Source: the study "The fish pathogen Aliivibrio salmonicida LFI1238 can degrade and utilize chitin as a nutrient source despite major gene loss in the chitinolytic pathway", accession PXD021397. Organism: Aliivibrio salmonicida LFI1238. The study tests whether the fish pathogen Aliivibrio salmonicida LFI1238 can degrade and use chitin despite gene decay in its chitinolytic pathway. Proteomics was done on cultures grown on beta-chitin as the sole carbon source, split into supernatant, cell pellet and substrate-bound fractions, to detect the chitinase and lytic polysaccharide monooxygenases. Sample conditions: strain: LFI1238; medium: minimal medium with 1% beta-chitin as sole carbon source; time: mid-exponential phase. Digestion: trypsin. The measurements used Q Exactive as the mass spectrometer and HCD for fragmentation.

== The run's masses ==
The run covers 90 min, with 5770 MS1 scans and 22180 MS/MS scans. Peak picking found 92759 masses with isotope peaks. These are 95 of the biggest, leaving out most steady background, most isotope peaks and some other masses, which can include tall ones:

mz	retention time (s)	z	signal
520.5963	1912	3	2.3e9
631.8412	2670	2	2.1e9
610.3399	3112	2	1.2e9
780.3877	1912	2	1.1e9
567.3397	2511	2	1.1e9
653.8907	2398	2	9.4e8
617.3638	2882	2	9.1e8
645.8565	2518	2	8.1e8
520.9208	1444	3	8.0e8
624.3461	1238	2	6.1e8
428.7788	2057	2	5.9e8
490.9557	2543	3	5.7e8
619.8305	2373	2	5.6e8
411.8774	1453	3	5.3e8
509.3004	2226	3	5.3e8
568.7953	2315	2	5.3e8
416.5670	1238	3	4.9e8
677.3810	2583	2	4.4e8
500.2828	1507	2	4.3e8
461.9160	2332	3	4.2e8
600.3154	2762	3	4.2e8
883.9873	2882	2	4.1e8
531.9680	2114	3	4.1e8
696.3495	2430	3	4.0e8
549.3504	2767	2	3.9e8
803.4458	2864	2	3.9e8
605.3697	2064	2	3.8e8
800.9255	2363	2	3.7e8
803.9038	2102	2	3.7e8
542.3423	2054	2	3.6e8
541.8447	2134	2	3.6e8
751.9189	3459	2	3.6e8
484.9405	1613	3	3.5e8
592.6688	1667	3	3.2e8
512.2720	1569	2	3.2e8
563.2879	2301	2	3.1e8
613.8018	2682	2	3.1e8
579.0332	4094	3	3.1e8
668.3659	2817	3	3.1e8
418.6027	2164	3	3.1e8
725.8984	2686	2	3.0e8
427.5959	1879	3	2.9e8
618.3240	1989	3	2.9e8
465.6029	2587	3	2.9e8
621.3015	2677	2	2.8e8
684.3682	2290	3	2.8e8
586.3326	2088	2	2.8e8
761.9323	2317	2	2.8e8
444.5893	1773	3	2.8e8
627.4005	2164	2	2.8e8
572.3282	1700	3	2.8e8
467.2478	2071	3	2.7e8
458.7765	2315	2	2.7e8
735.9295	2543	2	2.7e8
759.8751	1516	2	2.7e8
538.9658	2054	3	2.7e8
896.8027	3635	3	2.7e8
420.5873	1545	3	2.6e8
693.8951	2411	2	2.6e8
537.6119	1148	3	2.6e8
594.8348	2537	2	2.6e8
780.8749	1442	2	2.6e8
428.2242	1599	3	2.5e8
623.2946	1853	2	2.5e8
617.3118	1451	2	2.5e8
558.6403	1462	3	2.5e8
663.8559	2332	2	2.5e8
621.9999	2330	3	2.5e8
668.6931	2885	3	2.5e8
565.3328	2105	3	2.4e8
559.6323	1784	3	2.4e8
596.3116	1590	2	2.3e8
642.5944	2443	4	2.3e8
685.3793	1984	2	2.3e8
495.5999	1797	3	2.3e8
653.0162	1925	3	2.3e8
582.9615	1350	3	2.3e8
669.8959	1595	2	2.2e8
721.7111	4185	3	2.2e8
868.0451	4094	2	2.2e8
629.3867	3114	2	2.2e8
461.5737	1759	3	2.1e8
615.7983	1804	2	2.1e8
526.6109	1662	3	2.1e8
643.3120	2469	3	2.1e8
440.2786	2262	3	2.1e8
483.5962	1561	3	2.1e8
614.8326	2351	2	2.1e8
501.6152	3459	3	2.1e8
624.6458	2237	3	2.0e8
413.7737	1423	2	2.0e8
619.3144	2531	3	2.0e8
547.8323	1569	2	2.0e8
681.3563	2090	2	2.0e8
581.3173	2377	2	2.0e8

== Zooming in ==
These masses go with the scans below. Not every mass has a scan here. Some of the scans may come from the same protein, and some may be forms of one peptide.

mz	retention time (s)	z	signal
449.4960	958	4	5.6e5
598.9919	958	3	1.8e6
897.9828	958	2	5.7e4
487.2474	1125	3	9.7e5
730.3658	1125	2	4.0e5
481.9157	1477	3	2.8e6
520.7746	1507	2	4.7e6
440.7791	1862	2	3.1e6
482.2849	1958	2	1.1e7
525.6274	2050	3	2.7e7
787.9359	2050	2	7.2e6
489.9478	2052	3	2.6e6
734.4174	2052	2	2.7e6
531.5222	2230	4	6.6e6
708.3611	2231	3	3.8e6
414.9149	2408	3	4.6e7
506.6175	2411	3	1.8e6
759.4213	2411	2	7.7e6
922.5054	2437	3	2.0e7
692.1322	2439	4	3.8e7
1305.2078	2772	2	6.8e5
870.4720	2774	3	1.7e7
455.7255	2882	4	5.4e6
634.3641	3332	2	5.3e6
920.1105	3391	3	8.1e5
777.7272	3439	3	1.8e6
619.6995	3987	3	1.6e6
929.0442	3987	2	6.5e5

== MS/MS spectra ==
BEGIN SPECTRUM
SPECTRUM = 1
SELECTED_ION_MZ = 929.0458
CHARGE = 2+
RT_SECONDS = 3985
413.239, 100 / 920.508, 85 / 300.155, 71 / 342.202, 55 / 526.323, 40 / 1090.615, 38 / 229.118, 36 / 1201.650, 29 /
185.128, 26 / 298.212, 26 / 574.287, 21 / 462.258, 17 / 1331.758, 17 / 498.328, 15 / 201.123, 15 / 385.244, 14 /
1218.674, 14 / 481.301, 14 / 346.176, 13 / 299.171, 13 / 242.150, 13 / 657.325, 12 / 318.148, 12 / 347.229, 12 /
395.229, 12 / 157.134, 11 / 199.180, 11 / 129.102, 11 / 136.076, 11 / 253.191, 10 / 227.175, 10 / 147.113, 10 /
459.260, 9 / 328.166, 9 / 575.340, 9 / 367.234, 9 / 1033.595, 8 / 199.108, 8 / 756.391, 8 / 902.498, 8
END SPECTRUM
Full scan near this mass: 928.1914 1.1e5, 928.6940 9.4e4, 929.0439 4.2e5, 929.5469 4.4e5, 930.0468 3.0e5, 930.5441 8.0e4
Best hit: IDLALIQGIPTFIDTVK (fairly confident)
Protein: D-ribose pyranase (rbsD, B6EKH2)
Peaks accounted for: 129.102 y1-H2O | 147.113 y1 | 157.134 internal-LA-CO | 185.128 internal-LA | 199.108 internal-PT | 199.180 internal-LI-CO | 201.123 a2 | 227.175 internal-LI | 229.118 b2 | 242.150 internal-IQ | 298.212 internal-LAL | 299.171 internal-IQG | 300.155 internal-DLA | 328.166 internal-PTF-H2O | 342.202 b3 | 346.176 internal-PTF | 347.229 y3 | 385.244 a4 | 395.229 b4-H2O | 413.239 b4 | 459.260 internal-IPTF | 462.258 y4 | 498.328 a5 | 526.323 b5 | 574.287 internal-PTFID | 575.340 y5 | 902.498 y8-H2O | 920.508 y8 | 1033.595 y9 | 1090.615 y10 | 1201.650 y11-NH3 | 1218.674 y11 | 1331.758 y12

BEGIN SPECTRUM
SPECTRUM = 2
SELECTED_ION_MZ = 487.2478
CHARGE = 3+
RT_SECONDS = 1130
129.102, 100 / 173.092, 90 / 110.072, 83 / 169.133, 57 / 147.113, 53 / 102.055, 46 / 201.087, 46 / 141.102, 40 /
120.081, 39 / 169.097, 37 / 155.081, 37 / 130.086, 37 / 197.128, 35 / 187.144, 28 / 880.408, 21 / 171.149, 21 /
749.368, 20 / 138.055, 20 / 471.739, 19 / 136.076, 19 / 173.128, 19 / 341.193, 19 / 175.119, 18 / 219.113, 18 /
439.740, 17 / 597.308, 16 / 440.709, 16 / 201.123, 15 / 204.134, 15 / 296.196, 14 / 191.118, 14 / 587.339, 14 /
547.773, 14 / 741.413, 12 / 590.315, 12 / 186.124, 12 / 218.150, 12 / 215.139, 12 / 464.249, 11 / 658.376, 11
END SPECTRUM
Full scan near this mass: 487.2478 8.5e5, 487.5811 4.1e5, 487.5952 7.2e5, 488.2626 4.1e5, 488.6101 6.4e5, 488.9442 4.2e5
Best hit: AEAFVHM(ox)APETLK (fairly confident)
Protein: Cyclic pyranopterin monophosphate synthase (moaC, B6EGI3)
Peaks accounted for: 102.055 imm E | 110.072 imm H | 120.081 imm F | 129.102 y1-H2O | 130.086 y1-NH3 | 147.113 y1 | 173.092 a2 | 201.087 b2 | 439.740 y8-CH4SO++ | 471.739 y8++ | 587.339 y5 | 658.376 y6 | 741.413 y7-CH4SO

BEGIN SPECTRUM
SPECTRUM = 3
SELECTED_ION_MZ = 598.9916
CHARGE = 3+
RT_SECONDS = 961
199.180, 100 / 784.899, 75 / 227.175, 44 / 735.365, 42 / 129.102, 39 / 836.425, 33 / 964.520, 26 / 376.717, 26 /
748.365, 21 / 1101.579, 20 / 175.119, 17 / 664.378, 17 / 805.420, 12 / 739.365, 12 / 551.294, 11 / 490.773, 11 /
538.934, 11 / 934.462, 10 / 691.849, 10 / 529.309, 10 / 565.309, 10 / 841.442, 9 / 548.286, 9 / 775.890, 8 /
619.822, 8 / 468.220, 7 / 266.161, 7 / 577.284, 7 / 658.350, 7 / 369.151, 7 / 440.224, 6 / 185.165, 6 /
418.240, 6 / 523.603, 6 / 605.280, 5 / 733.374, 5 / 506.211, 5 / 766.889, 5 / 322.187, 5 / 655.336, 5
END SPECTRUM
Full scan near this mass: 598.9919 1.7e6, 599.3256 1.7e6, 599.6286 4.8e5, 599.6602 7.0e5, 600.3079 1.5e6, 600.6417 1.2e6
Best hit: LIVSGSHHKGDVFATAR (confident)
Protein: Cyclic pyranopterin monophosphate synthase (moaC, B6EGI3)
Peaks accounted for: 175.119 y1 | 199.180 a2 | 227.175 b2 | 266.161 internal-HK | 369.151 internal-SGSH | 418.240 y4 | 523.603 y15+++ | 548.286 y5-NH3 | 551.294 y10++ | 565.309 y5 | 619.822 y11++ | 664.378 y6 | 691.849 y13++ | 735.365 y14++ | 766.889 b15-NH3++ | 775.890 y15-H2O++ | 784.899 y15++ | 836.425 y8 | 841.442 y16++ | 964.520 y9 | 1101.579 y10

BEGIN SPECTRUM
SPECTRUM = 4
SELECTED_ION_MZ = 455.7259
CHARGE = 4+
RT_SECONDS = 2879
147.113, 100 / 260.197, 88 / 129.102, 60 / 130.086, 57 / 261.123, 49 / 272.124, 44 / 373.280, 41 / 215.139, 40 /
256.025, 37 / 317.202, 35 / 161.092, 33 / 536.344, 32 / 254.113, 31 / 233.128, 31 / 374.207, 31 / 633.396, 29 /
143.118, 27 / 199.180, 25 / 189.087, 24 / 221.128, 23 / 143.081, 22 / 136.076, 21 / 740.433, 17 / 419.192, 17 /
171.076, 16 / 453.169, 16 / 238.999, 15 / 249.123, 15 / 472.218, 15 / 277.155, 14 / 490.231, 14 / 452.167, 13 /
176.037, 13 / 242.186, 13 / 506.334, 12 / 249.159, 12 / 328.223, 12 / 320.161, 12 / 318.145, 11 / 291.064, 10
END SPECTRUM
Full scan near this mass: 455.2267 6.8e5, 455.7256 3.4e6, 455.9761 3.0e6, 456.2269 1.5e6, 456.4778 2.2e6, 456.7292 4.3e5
Best hit: no reliable match

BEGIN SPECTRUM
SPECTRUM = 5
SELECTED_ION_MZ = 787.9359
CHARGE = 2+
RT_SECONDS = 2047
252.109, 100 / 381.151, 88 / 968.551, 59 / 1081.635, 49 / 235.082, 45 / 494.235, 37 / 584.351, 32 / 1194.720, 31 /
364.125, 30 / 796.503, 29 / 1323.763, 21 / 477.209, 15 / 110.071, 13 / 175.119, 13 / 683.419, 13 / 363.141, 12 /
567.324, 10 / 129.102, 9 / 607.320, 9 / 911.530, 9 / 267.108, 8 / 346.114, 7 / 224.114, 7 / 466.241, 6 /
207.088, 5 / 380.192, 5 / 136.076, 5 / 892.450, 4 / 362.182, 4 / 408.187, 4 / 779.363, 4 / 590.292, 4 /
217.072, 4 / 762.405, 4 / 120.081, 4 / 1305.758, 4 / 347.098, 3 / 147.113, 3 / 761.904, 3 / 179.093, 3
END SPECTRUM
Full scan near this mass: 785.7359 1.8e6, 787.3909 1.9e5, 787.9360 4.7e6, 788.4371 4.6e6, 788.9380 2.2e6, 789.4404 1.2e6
Best hit: NHEIIGDIVPLAQR (confident)
Protein: Imidazole glycerol phosphate synthase subunit HisF (hisF, B6EJ93)
Peaks accounted for: 110.071 imm H | 175.119 y1 | 224.114 a2 | 235.082 b2-NH3 | 252.109 b2 | 267.108 internal-HE | 362.182 internal-HEI-H2O | 363.141 b3-H2O | 364.125 b3-NH3 | 380.192 internal-HEI | 381.151 b3 | 466.241 a4 | 477.209 b4-NH3 | 494.235 b4 | 567.324 y5-NH3 | 584.351 y5 | 590.292 b5-NH3 | 607.320 b5 | 683.419 y6 | 779.363 b7 | 796.503 y7 | 892.450 b8 | 911.530 y8 | 968.551 y9 | 1081.635 y10 | 1194.720 y11 | 1305.758 y12-H2O | 1323.763 y12

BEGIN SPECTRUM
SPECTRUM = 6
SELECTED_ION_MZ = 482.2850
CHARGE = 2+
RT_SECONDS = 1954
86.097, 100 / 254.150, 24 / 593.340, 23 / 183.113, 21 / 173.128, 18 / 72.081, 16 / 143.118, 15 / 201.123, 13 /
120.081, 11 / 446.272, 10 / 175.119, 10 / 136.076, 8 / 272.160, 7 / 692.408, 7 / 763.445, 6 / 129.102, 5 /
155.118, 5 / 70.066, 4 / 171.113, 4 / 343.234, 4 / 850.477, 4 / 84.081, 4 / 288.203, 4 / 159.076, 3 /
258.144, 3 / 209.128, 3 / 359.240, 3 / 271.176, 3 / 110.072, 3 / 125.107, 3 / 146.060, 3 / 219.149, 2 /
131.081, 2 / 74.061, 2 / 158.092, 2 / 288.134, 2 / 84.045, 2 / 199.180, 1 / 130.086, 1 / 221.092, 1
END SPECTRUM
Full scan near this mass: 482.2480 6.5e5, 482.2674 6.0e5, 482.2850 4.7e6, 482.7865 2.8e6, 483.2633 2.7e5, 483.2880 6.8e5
Best hit: LSAVFSALR (confident)
Protein: Multifunctional fusion protein (trpC, B6EJA4)
Peaks accounted for: 72.081 imm V | 86.097 imm L/I | 120.081 imm F | 131.081 internal-SA-CO | 143.118 internal-AV-CO | 158.092 y1-NH3 | 159.076 internal-SA | 171.113 internal-AV | 173.128 a2 | 175.119 y1 | 183.113 b2-H2O | 201.123 b2 | 254.150 b3-H2O | 258.144 internal-SAV | 271.176 y2-NH3 | 272.160 b3 | 288.203 y2 | 359.240 y3 | 446.272 y4 | 593.340 y5 | 692.408 y6 | 763.445 y7 | 850.477 y8

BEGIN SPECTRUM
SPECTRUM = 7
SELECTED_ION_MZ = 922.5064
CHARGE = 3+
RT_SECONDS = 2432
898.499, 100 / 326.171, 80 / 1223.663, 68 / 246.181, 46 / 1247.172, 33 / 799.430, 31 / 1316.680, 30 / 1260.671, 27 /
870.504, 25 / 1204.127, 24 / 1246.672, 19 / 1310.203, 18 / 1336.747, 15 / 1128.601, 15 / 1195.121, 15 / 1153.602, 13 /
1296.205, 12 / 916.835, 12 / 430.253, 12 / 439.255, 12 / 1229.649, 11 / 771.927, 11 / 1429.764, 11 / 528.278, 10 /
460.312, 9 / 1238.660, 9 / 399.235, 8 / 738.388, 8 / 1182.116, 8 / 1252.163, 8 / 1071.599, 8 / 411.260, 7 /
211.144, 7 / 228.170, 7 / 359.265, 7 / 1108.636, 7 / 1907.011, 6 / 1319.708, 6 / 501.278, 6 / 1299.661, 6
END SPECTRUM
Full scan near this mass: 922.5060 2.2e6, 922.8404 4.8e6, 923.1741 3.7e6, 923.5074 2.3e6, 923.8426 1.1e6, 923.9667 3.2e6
Best hit: RIEELTGVPIDIISTGPDRNETIVK (confident)
Protein: Adenylosuccinate synthetase (purA, B6EMQ2)
Peaks accounted for: 211.144 internal-PI | 228.170 y2-H2O | 246.181 y2 | 326.171 internal-PID | 359.265 y3 | 399.235 b3 | 430.253 y7++ | 439.255 internal-PIDI | 460.312 y4 | 528.278 b4 | 771.927 y14++ | 799.430 b7 | 870.504 a8 | 898.499 b8 | 916.835 prec-NH3+++ | 1108.636 b10 | 1128.601 y10 | 1153.602 b21++ | 1195.121 b22-H2O++ | 1204.127 b22++ | 1223.663 b11 | 1229.649 y11 | 1252.163 b23-NH3++ | 1260.671 b23++ | 1296.205 y24-H2O++ | 1299.661 y12-NH3 | 1310.203 b24++ | 1316.680 y12 | 1336.747 b12 | 1429.764 y13 | 1907.011 b18

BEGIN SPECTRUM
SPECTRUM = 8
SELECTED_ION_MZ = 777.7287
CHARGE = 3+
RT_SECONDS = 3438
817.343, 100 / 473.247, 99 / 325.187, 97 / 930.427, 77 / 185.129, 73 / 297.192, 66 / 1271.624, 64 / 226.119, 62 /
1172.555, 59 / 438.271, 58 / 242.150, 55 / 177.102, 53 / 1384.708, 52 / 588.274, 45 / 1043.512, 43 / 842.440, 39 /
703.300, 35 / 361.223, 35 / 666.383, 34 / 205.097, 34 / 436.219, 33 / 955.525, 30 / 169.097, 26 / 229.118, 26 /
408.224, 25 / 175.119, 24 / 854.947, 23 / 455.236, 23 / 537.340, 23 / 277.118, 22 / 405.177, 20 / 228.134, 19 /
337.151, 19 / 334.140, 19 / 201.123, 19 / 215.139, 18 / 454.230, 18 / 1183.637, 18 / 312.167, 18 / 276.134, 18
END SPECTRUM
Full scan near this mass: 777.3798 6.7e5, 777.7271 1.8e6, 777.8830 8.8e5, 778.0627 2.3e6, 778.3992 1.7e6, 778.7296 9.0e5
Best hit: no reliable match

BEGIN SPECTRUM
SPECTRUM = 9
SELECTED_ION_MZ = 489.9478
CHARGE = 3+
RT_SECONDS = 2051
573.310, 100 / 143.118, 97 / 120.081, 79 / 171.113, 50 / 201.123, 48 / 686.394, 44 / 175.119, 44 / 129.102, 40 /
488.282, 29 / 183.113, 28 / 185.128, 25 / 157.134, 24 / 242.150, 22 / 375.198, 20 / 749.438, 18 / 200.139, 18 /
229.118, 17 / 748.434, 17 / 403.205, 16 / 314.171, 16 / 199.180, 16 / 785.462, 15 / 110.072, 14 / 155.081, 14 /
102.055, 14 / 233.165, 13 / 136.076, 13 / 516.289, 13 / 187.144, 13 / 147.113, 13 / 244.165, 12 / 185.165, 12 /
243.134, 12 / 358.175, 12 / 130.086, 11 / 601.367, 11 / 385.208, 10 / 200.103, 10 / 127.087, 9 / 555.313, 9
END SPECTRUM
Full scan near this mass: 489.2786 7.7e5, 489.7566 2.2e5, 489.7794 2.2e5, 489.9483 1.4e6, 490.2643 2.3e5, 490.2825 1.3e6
Best hit: AVALEAQVIGINNR (confident)
Protein: Multifunctional fusion protein (trpC, B6EJA4)
Peaks accounted for: 102.055 imm E | 143.118 a2 | 157.134 internal-AL-CO | 171.113 b2 | 175.119 y1 | 185.128 internal-AL | 200.103 internal-AQ | 242.150 b3 | 243.134 internal-LE | 314.171 internal-ALE | 385.208 internal-ALEA | 403.205 y3 | 516.289 y4 | 555.313 b6 | 573.310 y5 | 686.394 y6 | 785.462 y7

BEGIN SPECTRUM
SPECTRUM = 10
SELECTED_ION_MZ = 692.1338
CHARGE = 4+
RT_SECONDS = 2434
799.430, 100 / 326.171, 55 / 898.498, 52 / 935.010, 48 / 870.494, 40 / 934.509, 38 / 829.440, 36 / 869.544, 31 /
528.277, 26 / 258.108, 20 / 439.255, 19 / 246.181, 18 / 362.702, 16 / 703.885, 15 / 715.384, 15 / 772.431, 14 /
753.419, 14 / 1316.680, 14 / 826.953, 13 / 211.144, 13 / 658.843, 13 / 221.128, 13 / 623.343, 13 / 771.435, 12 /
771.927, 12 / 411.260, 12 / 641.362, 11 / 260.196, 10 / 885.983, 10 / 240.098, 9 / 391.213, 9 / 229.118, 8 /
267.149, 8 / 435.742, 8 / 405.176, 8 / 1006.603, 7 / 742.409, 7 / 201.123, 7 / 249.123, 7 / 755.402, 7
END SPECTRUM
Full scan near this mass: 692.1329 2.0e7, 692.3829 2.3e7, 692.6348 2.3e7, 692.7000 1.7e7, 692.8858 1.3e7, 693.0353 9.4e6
The same neutral mass as scan 7, at another charge and at about the same time. Shared peaks include that scan's b4, b7, b8, y2, y12 and y14++.
Best hit: RIEELTGVPIDIISTGPDRNETIVK (fairly confident)
Protein: Adenylosuccinate synthetase (purA, B6EMQ2)
Peaks accounted for: 201.123 internal-IS | 211.144 internal-PI | 229.118 internal-ID | 246.181 y2 | 326.171 internal-PID | 362.702 b6-H2O++ | 391.213 b7-H2O++ | 439.255 internal-PIDI | 528.277 b4 | 623.343 y17+++ | 641.362 b5 | 658.843 y12++ | 715.384 y13++ | 742.409 b6 | 771.435 a7 | 771.927 y14++ | 772.431 y14++ iso1 | 799.430 b7 | 829.440 y15++ | 885.983 y16++ | 898.498 b8 | 934.509 y17++ | 935.010 y17++ iso1 | 1316.680 y12

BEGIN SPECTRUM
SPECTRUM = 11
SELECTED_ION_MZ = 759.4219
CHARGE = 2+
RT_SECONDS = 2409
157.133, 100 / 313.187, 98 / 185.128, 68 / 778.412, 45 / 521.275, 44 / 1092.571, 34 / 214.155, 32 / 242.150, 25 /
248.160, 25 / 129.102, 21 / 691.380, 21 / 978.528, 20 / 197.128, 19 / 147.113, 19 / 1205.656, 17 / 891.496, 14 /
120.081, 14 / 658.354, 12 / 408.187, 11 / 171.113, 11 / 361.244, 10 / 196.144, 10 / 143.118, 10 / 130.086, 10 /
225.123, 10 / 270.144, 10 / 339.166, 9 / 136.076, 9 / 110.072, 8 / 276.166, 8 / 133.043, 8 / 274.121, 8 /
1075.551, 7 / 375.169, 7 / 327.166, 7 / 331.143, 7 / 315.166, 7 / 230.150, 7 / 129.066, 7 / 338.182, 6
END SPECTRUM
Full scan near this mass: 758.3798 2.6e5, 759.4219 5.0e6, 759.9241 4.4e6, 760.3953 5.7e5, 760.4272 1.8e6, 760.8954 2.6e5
Best hit: AIQINSLSGIC(cam)LTK (confident)
Protein: Adenylosuccinate synthetase (purA, B6EMQ2)
Peaks accounted for: 129.102 y1-H2O | 130.086 y1-NH3 | 133.043 imm C(cam) | 143.118 internal-GI-CO | 147.113 y1 | 157.133 a2 | 171.113 internal-GI | 185.128 b2 | 214.155 internal-IQ-CO | 230.150 y2-H2O | 242.150 internal-IQ | 248.160 y2 | 274.121 internal-IC(cam) | 313.187 b3 | 315.166 internal-INS | 331.143 internal-GIC(cam) | 361.244 y3 | 375.169 internal-C(cam)LT | 521.275 y4 | 658.354 y12-H2O++ | 691.380 y6 | 778.412 y7 | 891.496 y8 | 978.528 y9 | 1075.551 y10-NH3 | 1092.571 y10 | 1205.656 y11

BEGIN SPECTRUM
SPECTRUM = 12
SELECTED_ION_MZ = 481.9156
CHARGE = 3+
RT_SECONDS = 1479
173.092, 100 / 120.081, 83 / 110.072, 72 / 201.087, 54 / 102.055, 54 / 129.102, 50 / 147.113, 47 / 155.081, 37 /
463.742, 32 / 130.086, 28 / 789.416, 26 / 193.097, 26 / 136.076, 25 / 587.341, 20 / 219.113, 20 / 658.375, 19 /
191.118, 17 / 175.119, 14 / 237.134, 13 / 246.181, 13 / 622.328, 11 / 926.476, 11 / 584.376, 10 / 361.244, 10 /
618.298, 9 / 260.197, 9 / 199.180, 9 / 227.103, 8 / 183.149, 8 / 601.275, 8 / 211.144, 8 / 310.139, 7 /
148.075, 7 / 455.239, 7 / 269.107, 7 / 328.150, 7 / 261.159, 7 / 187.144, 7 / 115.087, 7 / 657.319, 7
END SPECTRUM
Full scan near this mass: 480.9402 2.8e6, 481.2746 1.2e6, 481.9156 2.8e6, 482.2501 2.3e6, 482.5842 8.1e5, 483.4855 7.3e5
Compared with scan 2, this peptide measures about 16.00 Da lighter. The peaks in common include that scan's b2, y1, y5 and y6. Shifted by that mass, divided by the ion's charge: that scan's y8++ to 463.742.
Best hit: AEAFVHMAPETLK (confident)
Protein: Cyclic pyranopterin monophosphate synthase (moaC, B6EGI3)
Peaks accounted for: 102.055 imm E | 110.072 imm H | 120.081 imm F | 129.102 y1-H2O | 130.086 y1-NH3 | 147.113 y1 | 173.092 a2 | 191.118 internal-AF-CO | 201.087 b2 | 219.113 internal-AF | 227.103 internal-PE | 237.134 y4-NH3++ | 260.197 y2 | 269.107 internal-HM | 310.139 internal-PET-H2O | 328.150 internal-PET | 361.244 y3 | 455.239 internal-AFVH | 463.742 y8++ | 587.341 y5 | 622.328 y11++ | 658.375 y6 | 789.416 y7 | 926.476 y8

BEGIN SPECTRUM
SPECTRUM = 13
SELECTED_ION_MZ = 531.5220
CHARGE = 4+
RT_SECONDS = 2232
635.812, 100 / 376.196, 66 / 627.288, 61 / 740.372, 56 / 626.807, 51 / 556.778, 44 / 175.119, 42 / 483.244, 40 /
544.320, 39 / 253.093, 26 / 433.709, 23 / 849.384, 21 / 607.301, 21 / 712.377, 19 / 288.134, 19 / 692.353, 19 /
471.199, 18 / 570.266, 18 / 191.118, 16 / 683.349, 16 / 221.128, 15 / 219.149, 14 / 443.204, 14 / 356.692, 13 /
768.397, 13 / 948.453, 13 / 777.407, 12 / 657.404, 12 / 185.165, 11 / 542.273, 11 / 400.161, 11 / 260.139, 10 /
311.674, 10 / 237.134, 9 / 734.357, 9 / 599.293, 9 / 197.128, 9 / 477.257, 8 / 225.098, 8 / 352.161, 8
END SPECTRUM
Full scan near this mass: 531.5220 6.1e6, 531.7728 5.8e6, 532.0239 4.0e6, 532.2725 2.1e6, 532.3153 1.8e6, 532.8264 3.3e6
Best hit: AFDHVGIIGTFVDEQYRR (confident)
Protein: Acetyltransferase (VSAL_I1494, B6EL79)
Peaks accounted for: 175.119 y1 | 191.118 a2 | 225.098 internal-DH-CO | 237.134 internal-HV | 253.093 internal-DH | 311.674 y4++ | 352.161 internal-DHV | 376.196 y5++ | 400.161 internal-FDH | 433.709 y6++ | 443.204 a4 | 471.199 b4 | 477.257 y3-NH3 | 483.244 y7++ | 542.273 a5 | 556.778 y8++ | 570.266 b5 | 599.293 a6 | 607.301 y9++ | 626.807 y10-H2O++ | 627.288 b6 | 635.812 y10++ | 683.349 y11-H2O++ | 692.353 y11++ | 712.377 a7 | 734.357 y5-NH3 | 740.372 b7 | 768.397 y13-H2O++ | 777.407 y13++ | 849.384 y6-NH3 | 948.453 y7-NH3

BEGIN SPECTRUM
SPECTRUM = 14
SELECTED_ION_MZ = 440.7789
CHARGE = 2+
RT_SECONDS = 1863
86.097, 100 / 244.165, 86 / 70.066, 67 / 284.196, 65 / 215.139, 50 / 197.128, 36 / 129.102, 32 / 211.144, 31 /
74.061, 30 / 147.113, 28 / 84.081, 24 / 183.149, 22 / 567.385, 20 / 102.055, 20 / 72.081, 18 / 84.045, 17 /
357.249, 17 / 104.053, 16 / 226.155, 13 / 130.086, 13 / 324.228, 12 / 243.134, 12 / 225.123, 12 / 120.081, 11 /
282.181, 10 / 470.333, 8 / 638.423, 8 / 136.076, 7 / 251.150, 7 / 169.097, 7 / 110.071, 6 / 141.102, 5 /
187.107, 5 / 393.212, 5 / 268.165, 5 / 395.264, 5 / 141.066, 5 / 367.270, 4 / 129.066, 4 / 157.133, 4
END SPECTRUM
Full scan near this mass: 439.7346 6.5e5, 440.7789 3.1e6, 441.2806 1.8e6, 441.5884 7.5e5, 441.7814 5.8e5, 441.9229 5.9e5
Best hit: ELAPLLPK (confident)
Protein: Multifunctional fusion protein (trpC, B6EJA4)
Peaks accounted for: 70.066 imm P | 84.045 imm E-H2O | 84.081 imm K-NH3 | 86.097 imm L/I | 102.055 a1 | 129.102 y1-H2O | 130.086 y1-NH3 | 141.102 internal-AP-CO | 147.113 y1 | 169.097 internal-AP | 183.149 internal-PL-CO | 211.144 internal-PL | 215.139 a2 | 225.123 b2-H2O | 226.155 y2-H2O | 243.134 b2 | 244.165 y2 | 282.181 internal-LAP | 284.196 y5++ | 324.228 internal-PLL | 357.249 y3 | 393.212 b4-H2O | 395.264 internal-LAPL | 470.333 y4 | 567.385 y5 | 638.423 y6

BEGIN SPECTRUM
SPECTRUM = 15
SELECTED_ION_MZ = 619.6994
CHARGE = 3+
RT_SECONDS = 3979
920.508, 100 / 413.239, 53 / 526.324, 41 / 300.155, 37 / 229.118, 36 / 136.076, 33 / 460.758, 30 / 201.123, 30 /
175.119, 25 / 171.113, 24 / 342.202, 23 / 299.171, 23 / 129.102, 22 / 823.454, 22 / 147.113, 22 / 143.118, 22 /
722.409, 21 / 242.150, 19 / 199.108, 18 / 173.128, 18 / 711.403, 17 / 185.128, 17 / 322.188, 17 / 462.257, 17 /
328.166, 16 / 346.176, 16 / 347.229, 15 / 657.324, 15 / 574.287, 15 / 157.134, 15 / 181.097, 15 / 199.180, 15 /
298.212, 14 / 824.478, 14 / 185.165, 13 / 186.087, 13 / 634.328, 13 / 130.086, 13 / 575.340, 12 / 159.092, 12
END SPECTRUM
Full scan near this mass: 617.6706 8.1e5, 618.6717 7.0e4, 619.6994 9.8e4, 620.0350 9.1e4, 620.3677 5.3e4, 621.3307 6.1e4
The same neutral mass as scan 1, at another charge and at about the same time. Recurring here: scan 1's b3, b4, b5, y1, y3, y4, y5 and y8.
Best hit: IDLALIQGIPTFIDTVK (confident)
Protein: D-ribose pyranase (rbsD, B6EKH2)
Peaks accounted for: 129.102 y1-H2O | 130.086 y1-NH3 | 143.118 internal-GI-CO | 147.113 y1 | 157.134 internal-LA-CO | 171.113 internal-GI | 181.097 internal-PT-H2O | 185.128 internal-LA | 186.087 internal-QG | 199.108 internal-PT | 201.123 a2 | 229.118 b2 | 242.150 internal-IQ | 298.212 internal-LAL | 299.171 internal-IQG | 300.155 internal-DLA | 328.166 internal-PTF-H2O | 342.202 b3 | 346.176 internal-PTF | 347.229 y3 | 413.239 b4 | 460.758 y8++ | 462.257 y4 | 526.324 b5 | 574.287 internal-PTFID | 575.340 y5 | 722.409 y6 | 823.454 y7 | 920.508 y8

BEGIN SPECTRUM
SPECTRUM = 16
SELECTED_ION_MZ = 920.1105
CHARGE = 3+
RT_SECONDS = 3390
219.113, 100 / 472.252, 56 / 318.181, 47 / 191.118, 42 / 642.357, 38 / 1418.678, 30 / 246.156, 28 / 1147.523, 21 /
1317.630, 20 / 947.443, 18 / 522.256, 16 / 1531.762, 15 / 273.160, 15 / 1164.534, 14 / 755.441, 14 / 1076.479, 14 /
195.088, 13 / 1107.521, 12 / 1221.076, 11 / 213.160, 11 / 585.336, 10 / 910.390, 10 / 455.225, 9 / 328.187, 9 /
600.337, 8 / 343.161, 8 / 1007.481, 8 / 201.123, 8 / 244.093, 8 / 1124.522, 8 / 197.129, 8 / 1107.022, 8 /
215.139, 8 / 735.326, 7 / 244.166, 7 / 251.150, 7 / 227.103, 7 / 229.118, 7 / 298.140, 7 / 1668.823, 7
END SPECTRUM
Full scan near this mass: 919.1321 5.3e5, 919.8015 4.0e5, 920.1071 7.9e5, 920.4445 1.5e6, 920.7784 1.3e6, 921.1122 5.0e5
Best hit: no reliable match

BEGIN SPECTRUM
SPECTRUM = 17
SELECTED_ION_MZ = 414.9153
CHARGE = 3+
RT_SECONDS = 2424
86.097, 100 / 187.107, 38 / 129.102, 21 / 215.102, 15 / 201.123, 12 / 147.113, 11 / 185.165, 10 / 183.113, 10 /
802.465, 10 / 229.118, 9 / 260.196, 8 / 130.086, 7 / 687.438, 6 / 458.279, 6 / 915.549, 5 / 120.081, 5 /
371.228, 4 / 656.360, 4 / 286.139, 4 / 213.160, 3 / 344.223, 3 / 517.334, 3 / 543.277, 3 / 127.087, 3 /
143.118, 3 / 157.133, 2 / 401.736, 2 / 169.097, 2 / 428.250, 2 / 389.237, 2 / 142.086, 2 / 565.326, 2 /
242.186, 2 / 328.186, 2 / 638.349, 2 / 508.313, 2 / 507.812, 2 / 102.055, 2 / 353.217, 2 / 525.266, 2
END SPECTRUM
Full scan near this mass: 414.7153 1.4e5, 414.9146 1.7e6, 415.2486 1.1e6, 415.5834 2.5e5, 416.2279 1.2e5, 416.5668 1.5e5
Best hit: LDVLDGLKELK (confident)
Protein: Adenylosuccinate synthetase (purA, B6EMQ2)
Peaks accounted for: 86.097 imm L/I | 102.055 imm E | 129.102 y1-H2O | 130.086 y1-NH3 | 147.113 y1 | 185.165 internal-VL-CO | 187.107 internal-DV-CO | 201.123 a2 | 213.160 internal-VL | 215.102 internal-DV | 229.118 b2 | 242.186 y2-H2O | 260.196 y2 | 286.139 internal-LDG | 328.186 b3 | 344.223 y6++ | 371.228 y3-H2O | 389.237 y3 | 401.736 y7++ | 428.250 internal-GLKE | 458.279 y8++ | 507.812 y9++ | 508.313 y9++ iso1 | 517.334 y4 | 565.326 y10++ | 687.438 y6 | 802.465 y7 | 915.549 y8

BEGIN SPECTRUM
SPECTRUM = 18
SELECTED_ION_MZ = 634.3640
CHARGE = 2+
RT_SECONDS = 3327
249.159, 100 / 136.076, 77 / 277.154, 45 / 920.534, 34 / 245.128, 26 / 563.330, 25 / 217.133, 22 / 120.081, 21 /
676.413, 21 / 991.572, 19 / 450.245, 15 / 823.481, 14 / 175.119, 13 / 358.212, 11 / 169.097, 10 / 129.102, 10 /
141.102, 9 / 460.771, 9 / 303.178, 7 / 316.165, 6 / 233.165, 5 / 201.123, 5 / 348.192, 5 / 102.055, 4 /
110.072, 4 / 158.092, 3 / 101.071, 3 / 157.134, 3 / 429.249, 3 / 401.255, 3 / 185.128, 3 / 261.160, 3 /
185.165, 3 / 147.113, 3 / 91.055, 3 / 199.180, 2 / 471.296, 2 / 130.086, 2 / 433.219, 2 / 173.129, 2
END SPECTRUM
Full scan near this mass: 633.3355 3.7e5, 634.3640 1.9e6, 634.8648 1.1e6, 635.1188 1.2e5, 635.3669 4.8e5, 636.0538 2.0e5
Best hit: YIAPFILFGAR (confident)
Protein: Glutathione-regulated potassium-efflux system ancillary protein (VSAL_II0407, B6ER31)
Peaks accounted for: 120.081 imm F | 136.076 imm Y | 141.102 internal-AP-CO | 157.134 internal-IA-CO | 158.092 y1-NH3 | 169.097 internal-AP | 175.119 y1 | 185.128 internal-IA | 217.133 internal-PF-CO | 233.165 internal-FI-CO | 245.128 internal-PF | 249.159 a2 | 261.160 internal-FI | 277.154 b2 | 303.178 y3 | 316.165 internal-APF | 348.192 b3 | 358.212 internal-PFI | 429.249 internal-IAPF | 433.219 y4-NH3 | 450.245 y4 | 460.771 y8++ | 471.296 internal-PFIL | 563.330 y5 | 676.413 y6 | 823.481 y7 | 920.534 y8 | 991.572 y9

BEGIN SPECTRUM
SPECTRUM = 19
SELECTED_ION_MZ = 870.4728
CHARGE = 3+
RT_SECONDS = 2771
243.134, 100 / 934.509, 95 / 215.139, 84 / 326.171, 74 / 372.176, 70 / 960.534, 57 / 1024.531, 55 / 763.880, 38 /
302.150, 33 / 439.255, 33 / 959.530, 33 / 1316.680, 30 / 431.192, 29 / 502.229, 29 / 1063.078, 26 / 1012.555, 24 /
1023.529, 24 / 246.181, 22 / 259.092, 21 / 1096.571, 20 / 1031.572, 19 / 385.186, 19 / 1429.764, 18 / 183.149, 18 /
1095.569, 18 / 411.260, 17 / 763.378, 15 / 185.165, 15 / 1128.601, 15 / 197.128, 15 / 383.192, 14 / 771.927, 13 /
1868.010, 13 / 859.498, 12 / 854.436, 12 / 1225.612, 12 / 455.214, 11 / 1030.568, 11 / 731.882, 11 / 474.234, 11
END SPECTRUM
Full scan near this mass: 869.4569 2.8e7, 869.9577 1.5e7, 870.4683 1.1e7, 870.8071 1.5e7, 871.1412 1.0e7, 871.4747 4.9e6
Relative to scan 7, this peptide measures about 156.10 Da lighter. The peaks in common include scan 7's y2, y10, y12, y13 and y14++. Moved by the same mass: that scan's b3 to 243.134 (b2 here), b4 to 372.176 (b3 here).
Best hit: IEELTGVPIDIISTGPDRNETIVK (fairly confident)
Protein: Adenylosuccinate synthetase (purA, B6EMQ2)
Peaks accounted for: 197.128 internal-VP | 215.139 a2 | 243.134 b2 | 246.181 y2 | 259.092 internal-EE | 326.171 internal-PID | 372.176 b3 | 439.255 internal-PIDI | 771.927 y14++ | 859.498 y7 | 934.509 y17++ | 1012.555 y19++ | 1063.078 y20++ | 1128.601 y10 | 1316.680 y12 | 1429.764 y13 | 1868.010 y17

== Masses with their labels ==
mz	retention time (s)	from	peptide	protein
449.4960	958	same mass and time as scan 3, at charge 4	LIVSGSHHKGDVFATAR	moaC
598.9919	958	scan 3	LIVSGSHHKGDVFATAR	moaC
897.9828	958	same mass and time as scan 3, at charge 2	LIVSGSHHKGDVFATAR	moaC
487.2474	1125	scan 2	AEAFVHM(ox)APETLK	moaC
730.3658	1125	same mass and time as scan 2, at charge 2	AEAFVHM(ox)APETLK	moaC
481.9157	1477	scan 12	AEAFVHMAPETLK	moaC
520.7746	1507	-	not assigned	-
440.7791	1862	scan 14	ELAPLLPK	trpC
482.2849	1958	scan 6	LSAVFSALR	trpC
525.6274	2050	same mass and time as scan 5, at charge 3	NHEIIGDIVPLAQR	hisF
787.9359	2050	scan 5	NHEIIGDIVPLAQR	hisF
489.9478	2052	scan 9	AVALEAQVIGINNR	trpC
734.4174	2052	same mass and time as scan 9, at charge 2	AVALEAQVIGINNR	trpC
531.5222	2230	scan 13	AFDHVGIIGTFVDEQYRR	Acetyltransferase (B6EL79)
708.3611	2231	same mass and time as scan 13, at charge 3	AFDHVGIIGTFVDEQYRR	Acetyltransferase (B6EL79)
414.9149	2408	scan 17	LDVLDGLKELK	purA
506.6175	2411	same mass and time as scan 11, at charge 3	AIQINSLSGIC(cam)LTK	purA
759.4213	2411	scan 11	AIQINSLSGIC(cam)LTK	purA
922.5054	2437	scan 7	RIEELTGVPIDIISTGPDRNETIVK	purA
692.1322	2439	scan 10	RIEELTGVPIDIISTGPDRNETIVK	purA
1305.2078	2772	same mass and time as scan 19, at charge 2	IEELTGVPIDIISTGPDRNETIVK	purA
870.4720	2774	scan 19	IEELTGVPIDIISTGPDRNETIVK	purA
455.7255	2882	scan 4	not assigned	-
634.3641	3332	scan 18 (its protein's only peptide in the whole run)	YIAPFILFGAR	Glutathione-regulated potassium-efflux system ancillary protein (B6ER31) (rests on one peptide)
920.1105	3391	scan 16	not assigned	-
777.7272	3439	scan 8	not assigned	-
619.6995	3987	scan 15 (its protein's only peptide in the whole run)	IDLALIQGIPTFIDTVK	rbsD (rests on one peptide)
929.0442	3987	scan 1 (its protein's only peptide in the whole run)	IDLALIQGIPTFIDTVK	rbsD (rests on one peptide)

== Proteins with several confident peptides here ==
- Scans 2, 3 and 12: 2 peptides of Cyclic pyranopterin monophosphate synthase (moaC, B6EGI3). These scans cover residues 30-59 of its 159 residues.
- Scans 6, 9 and 14: 3 peptides of Multifunctional fusion protein (trpC, B6EJA4). These scans cover residues 188-201, 215-222 and 460-468 of its 470 residues.
- Scans 7, 10, 11, 17 and 19: 4 peptides of Adenylosuccinate synthetase (purA, B6EMQ2). These scans cover residues 325-349 and 408-432 of its 438 residues.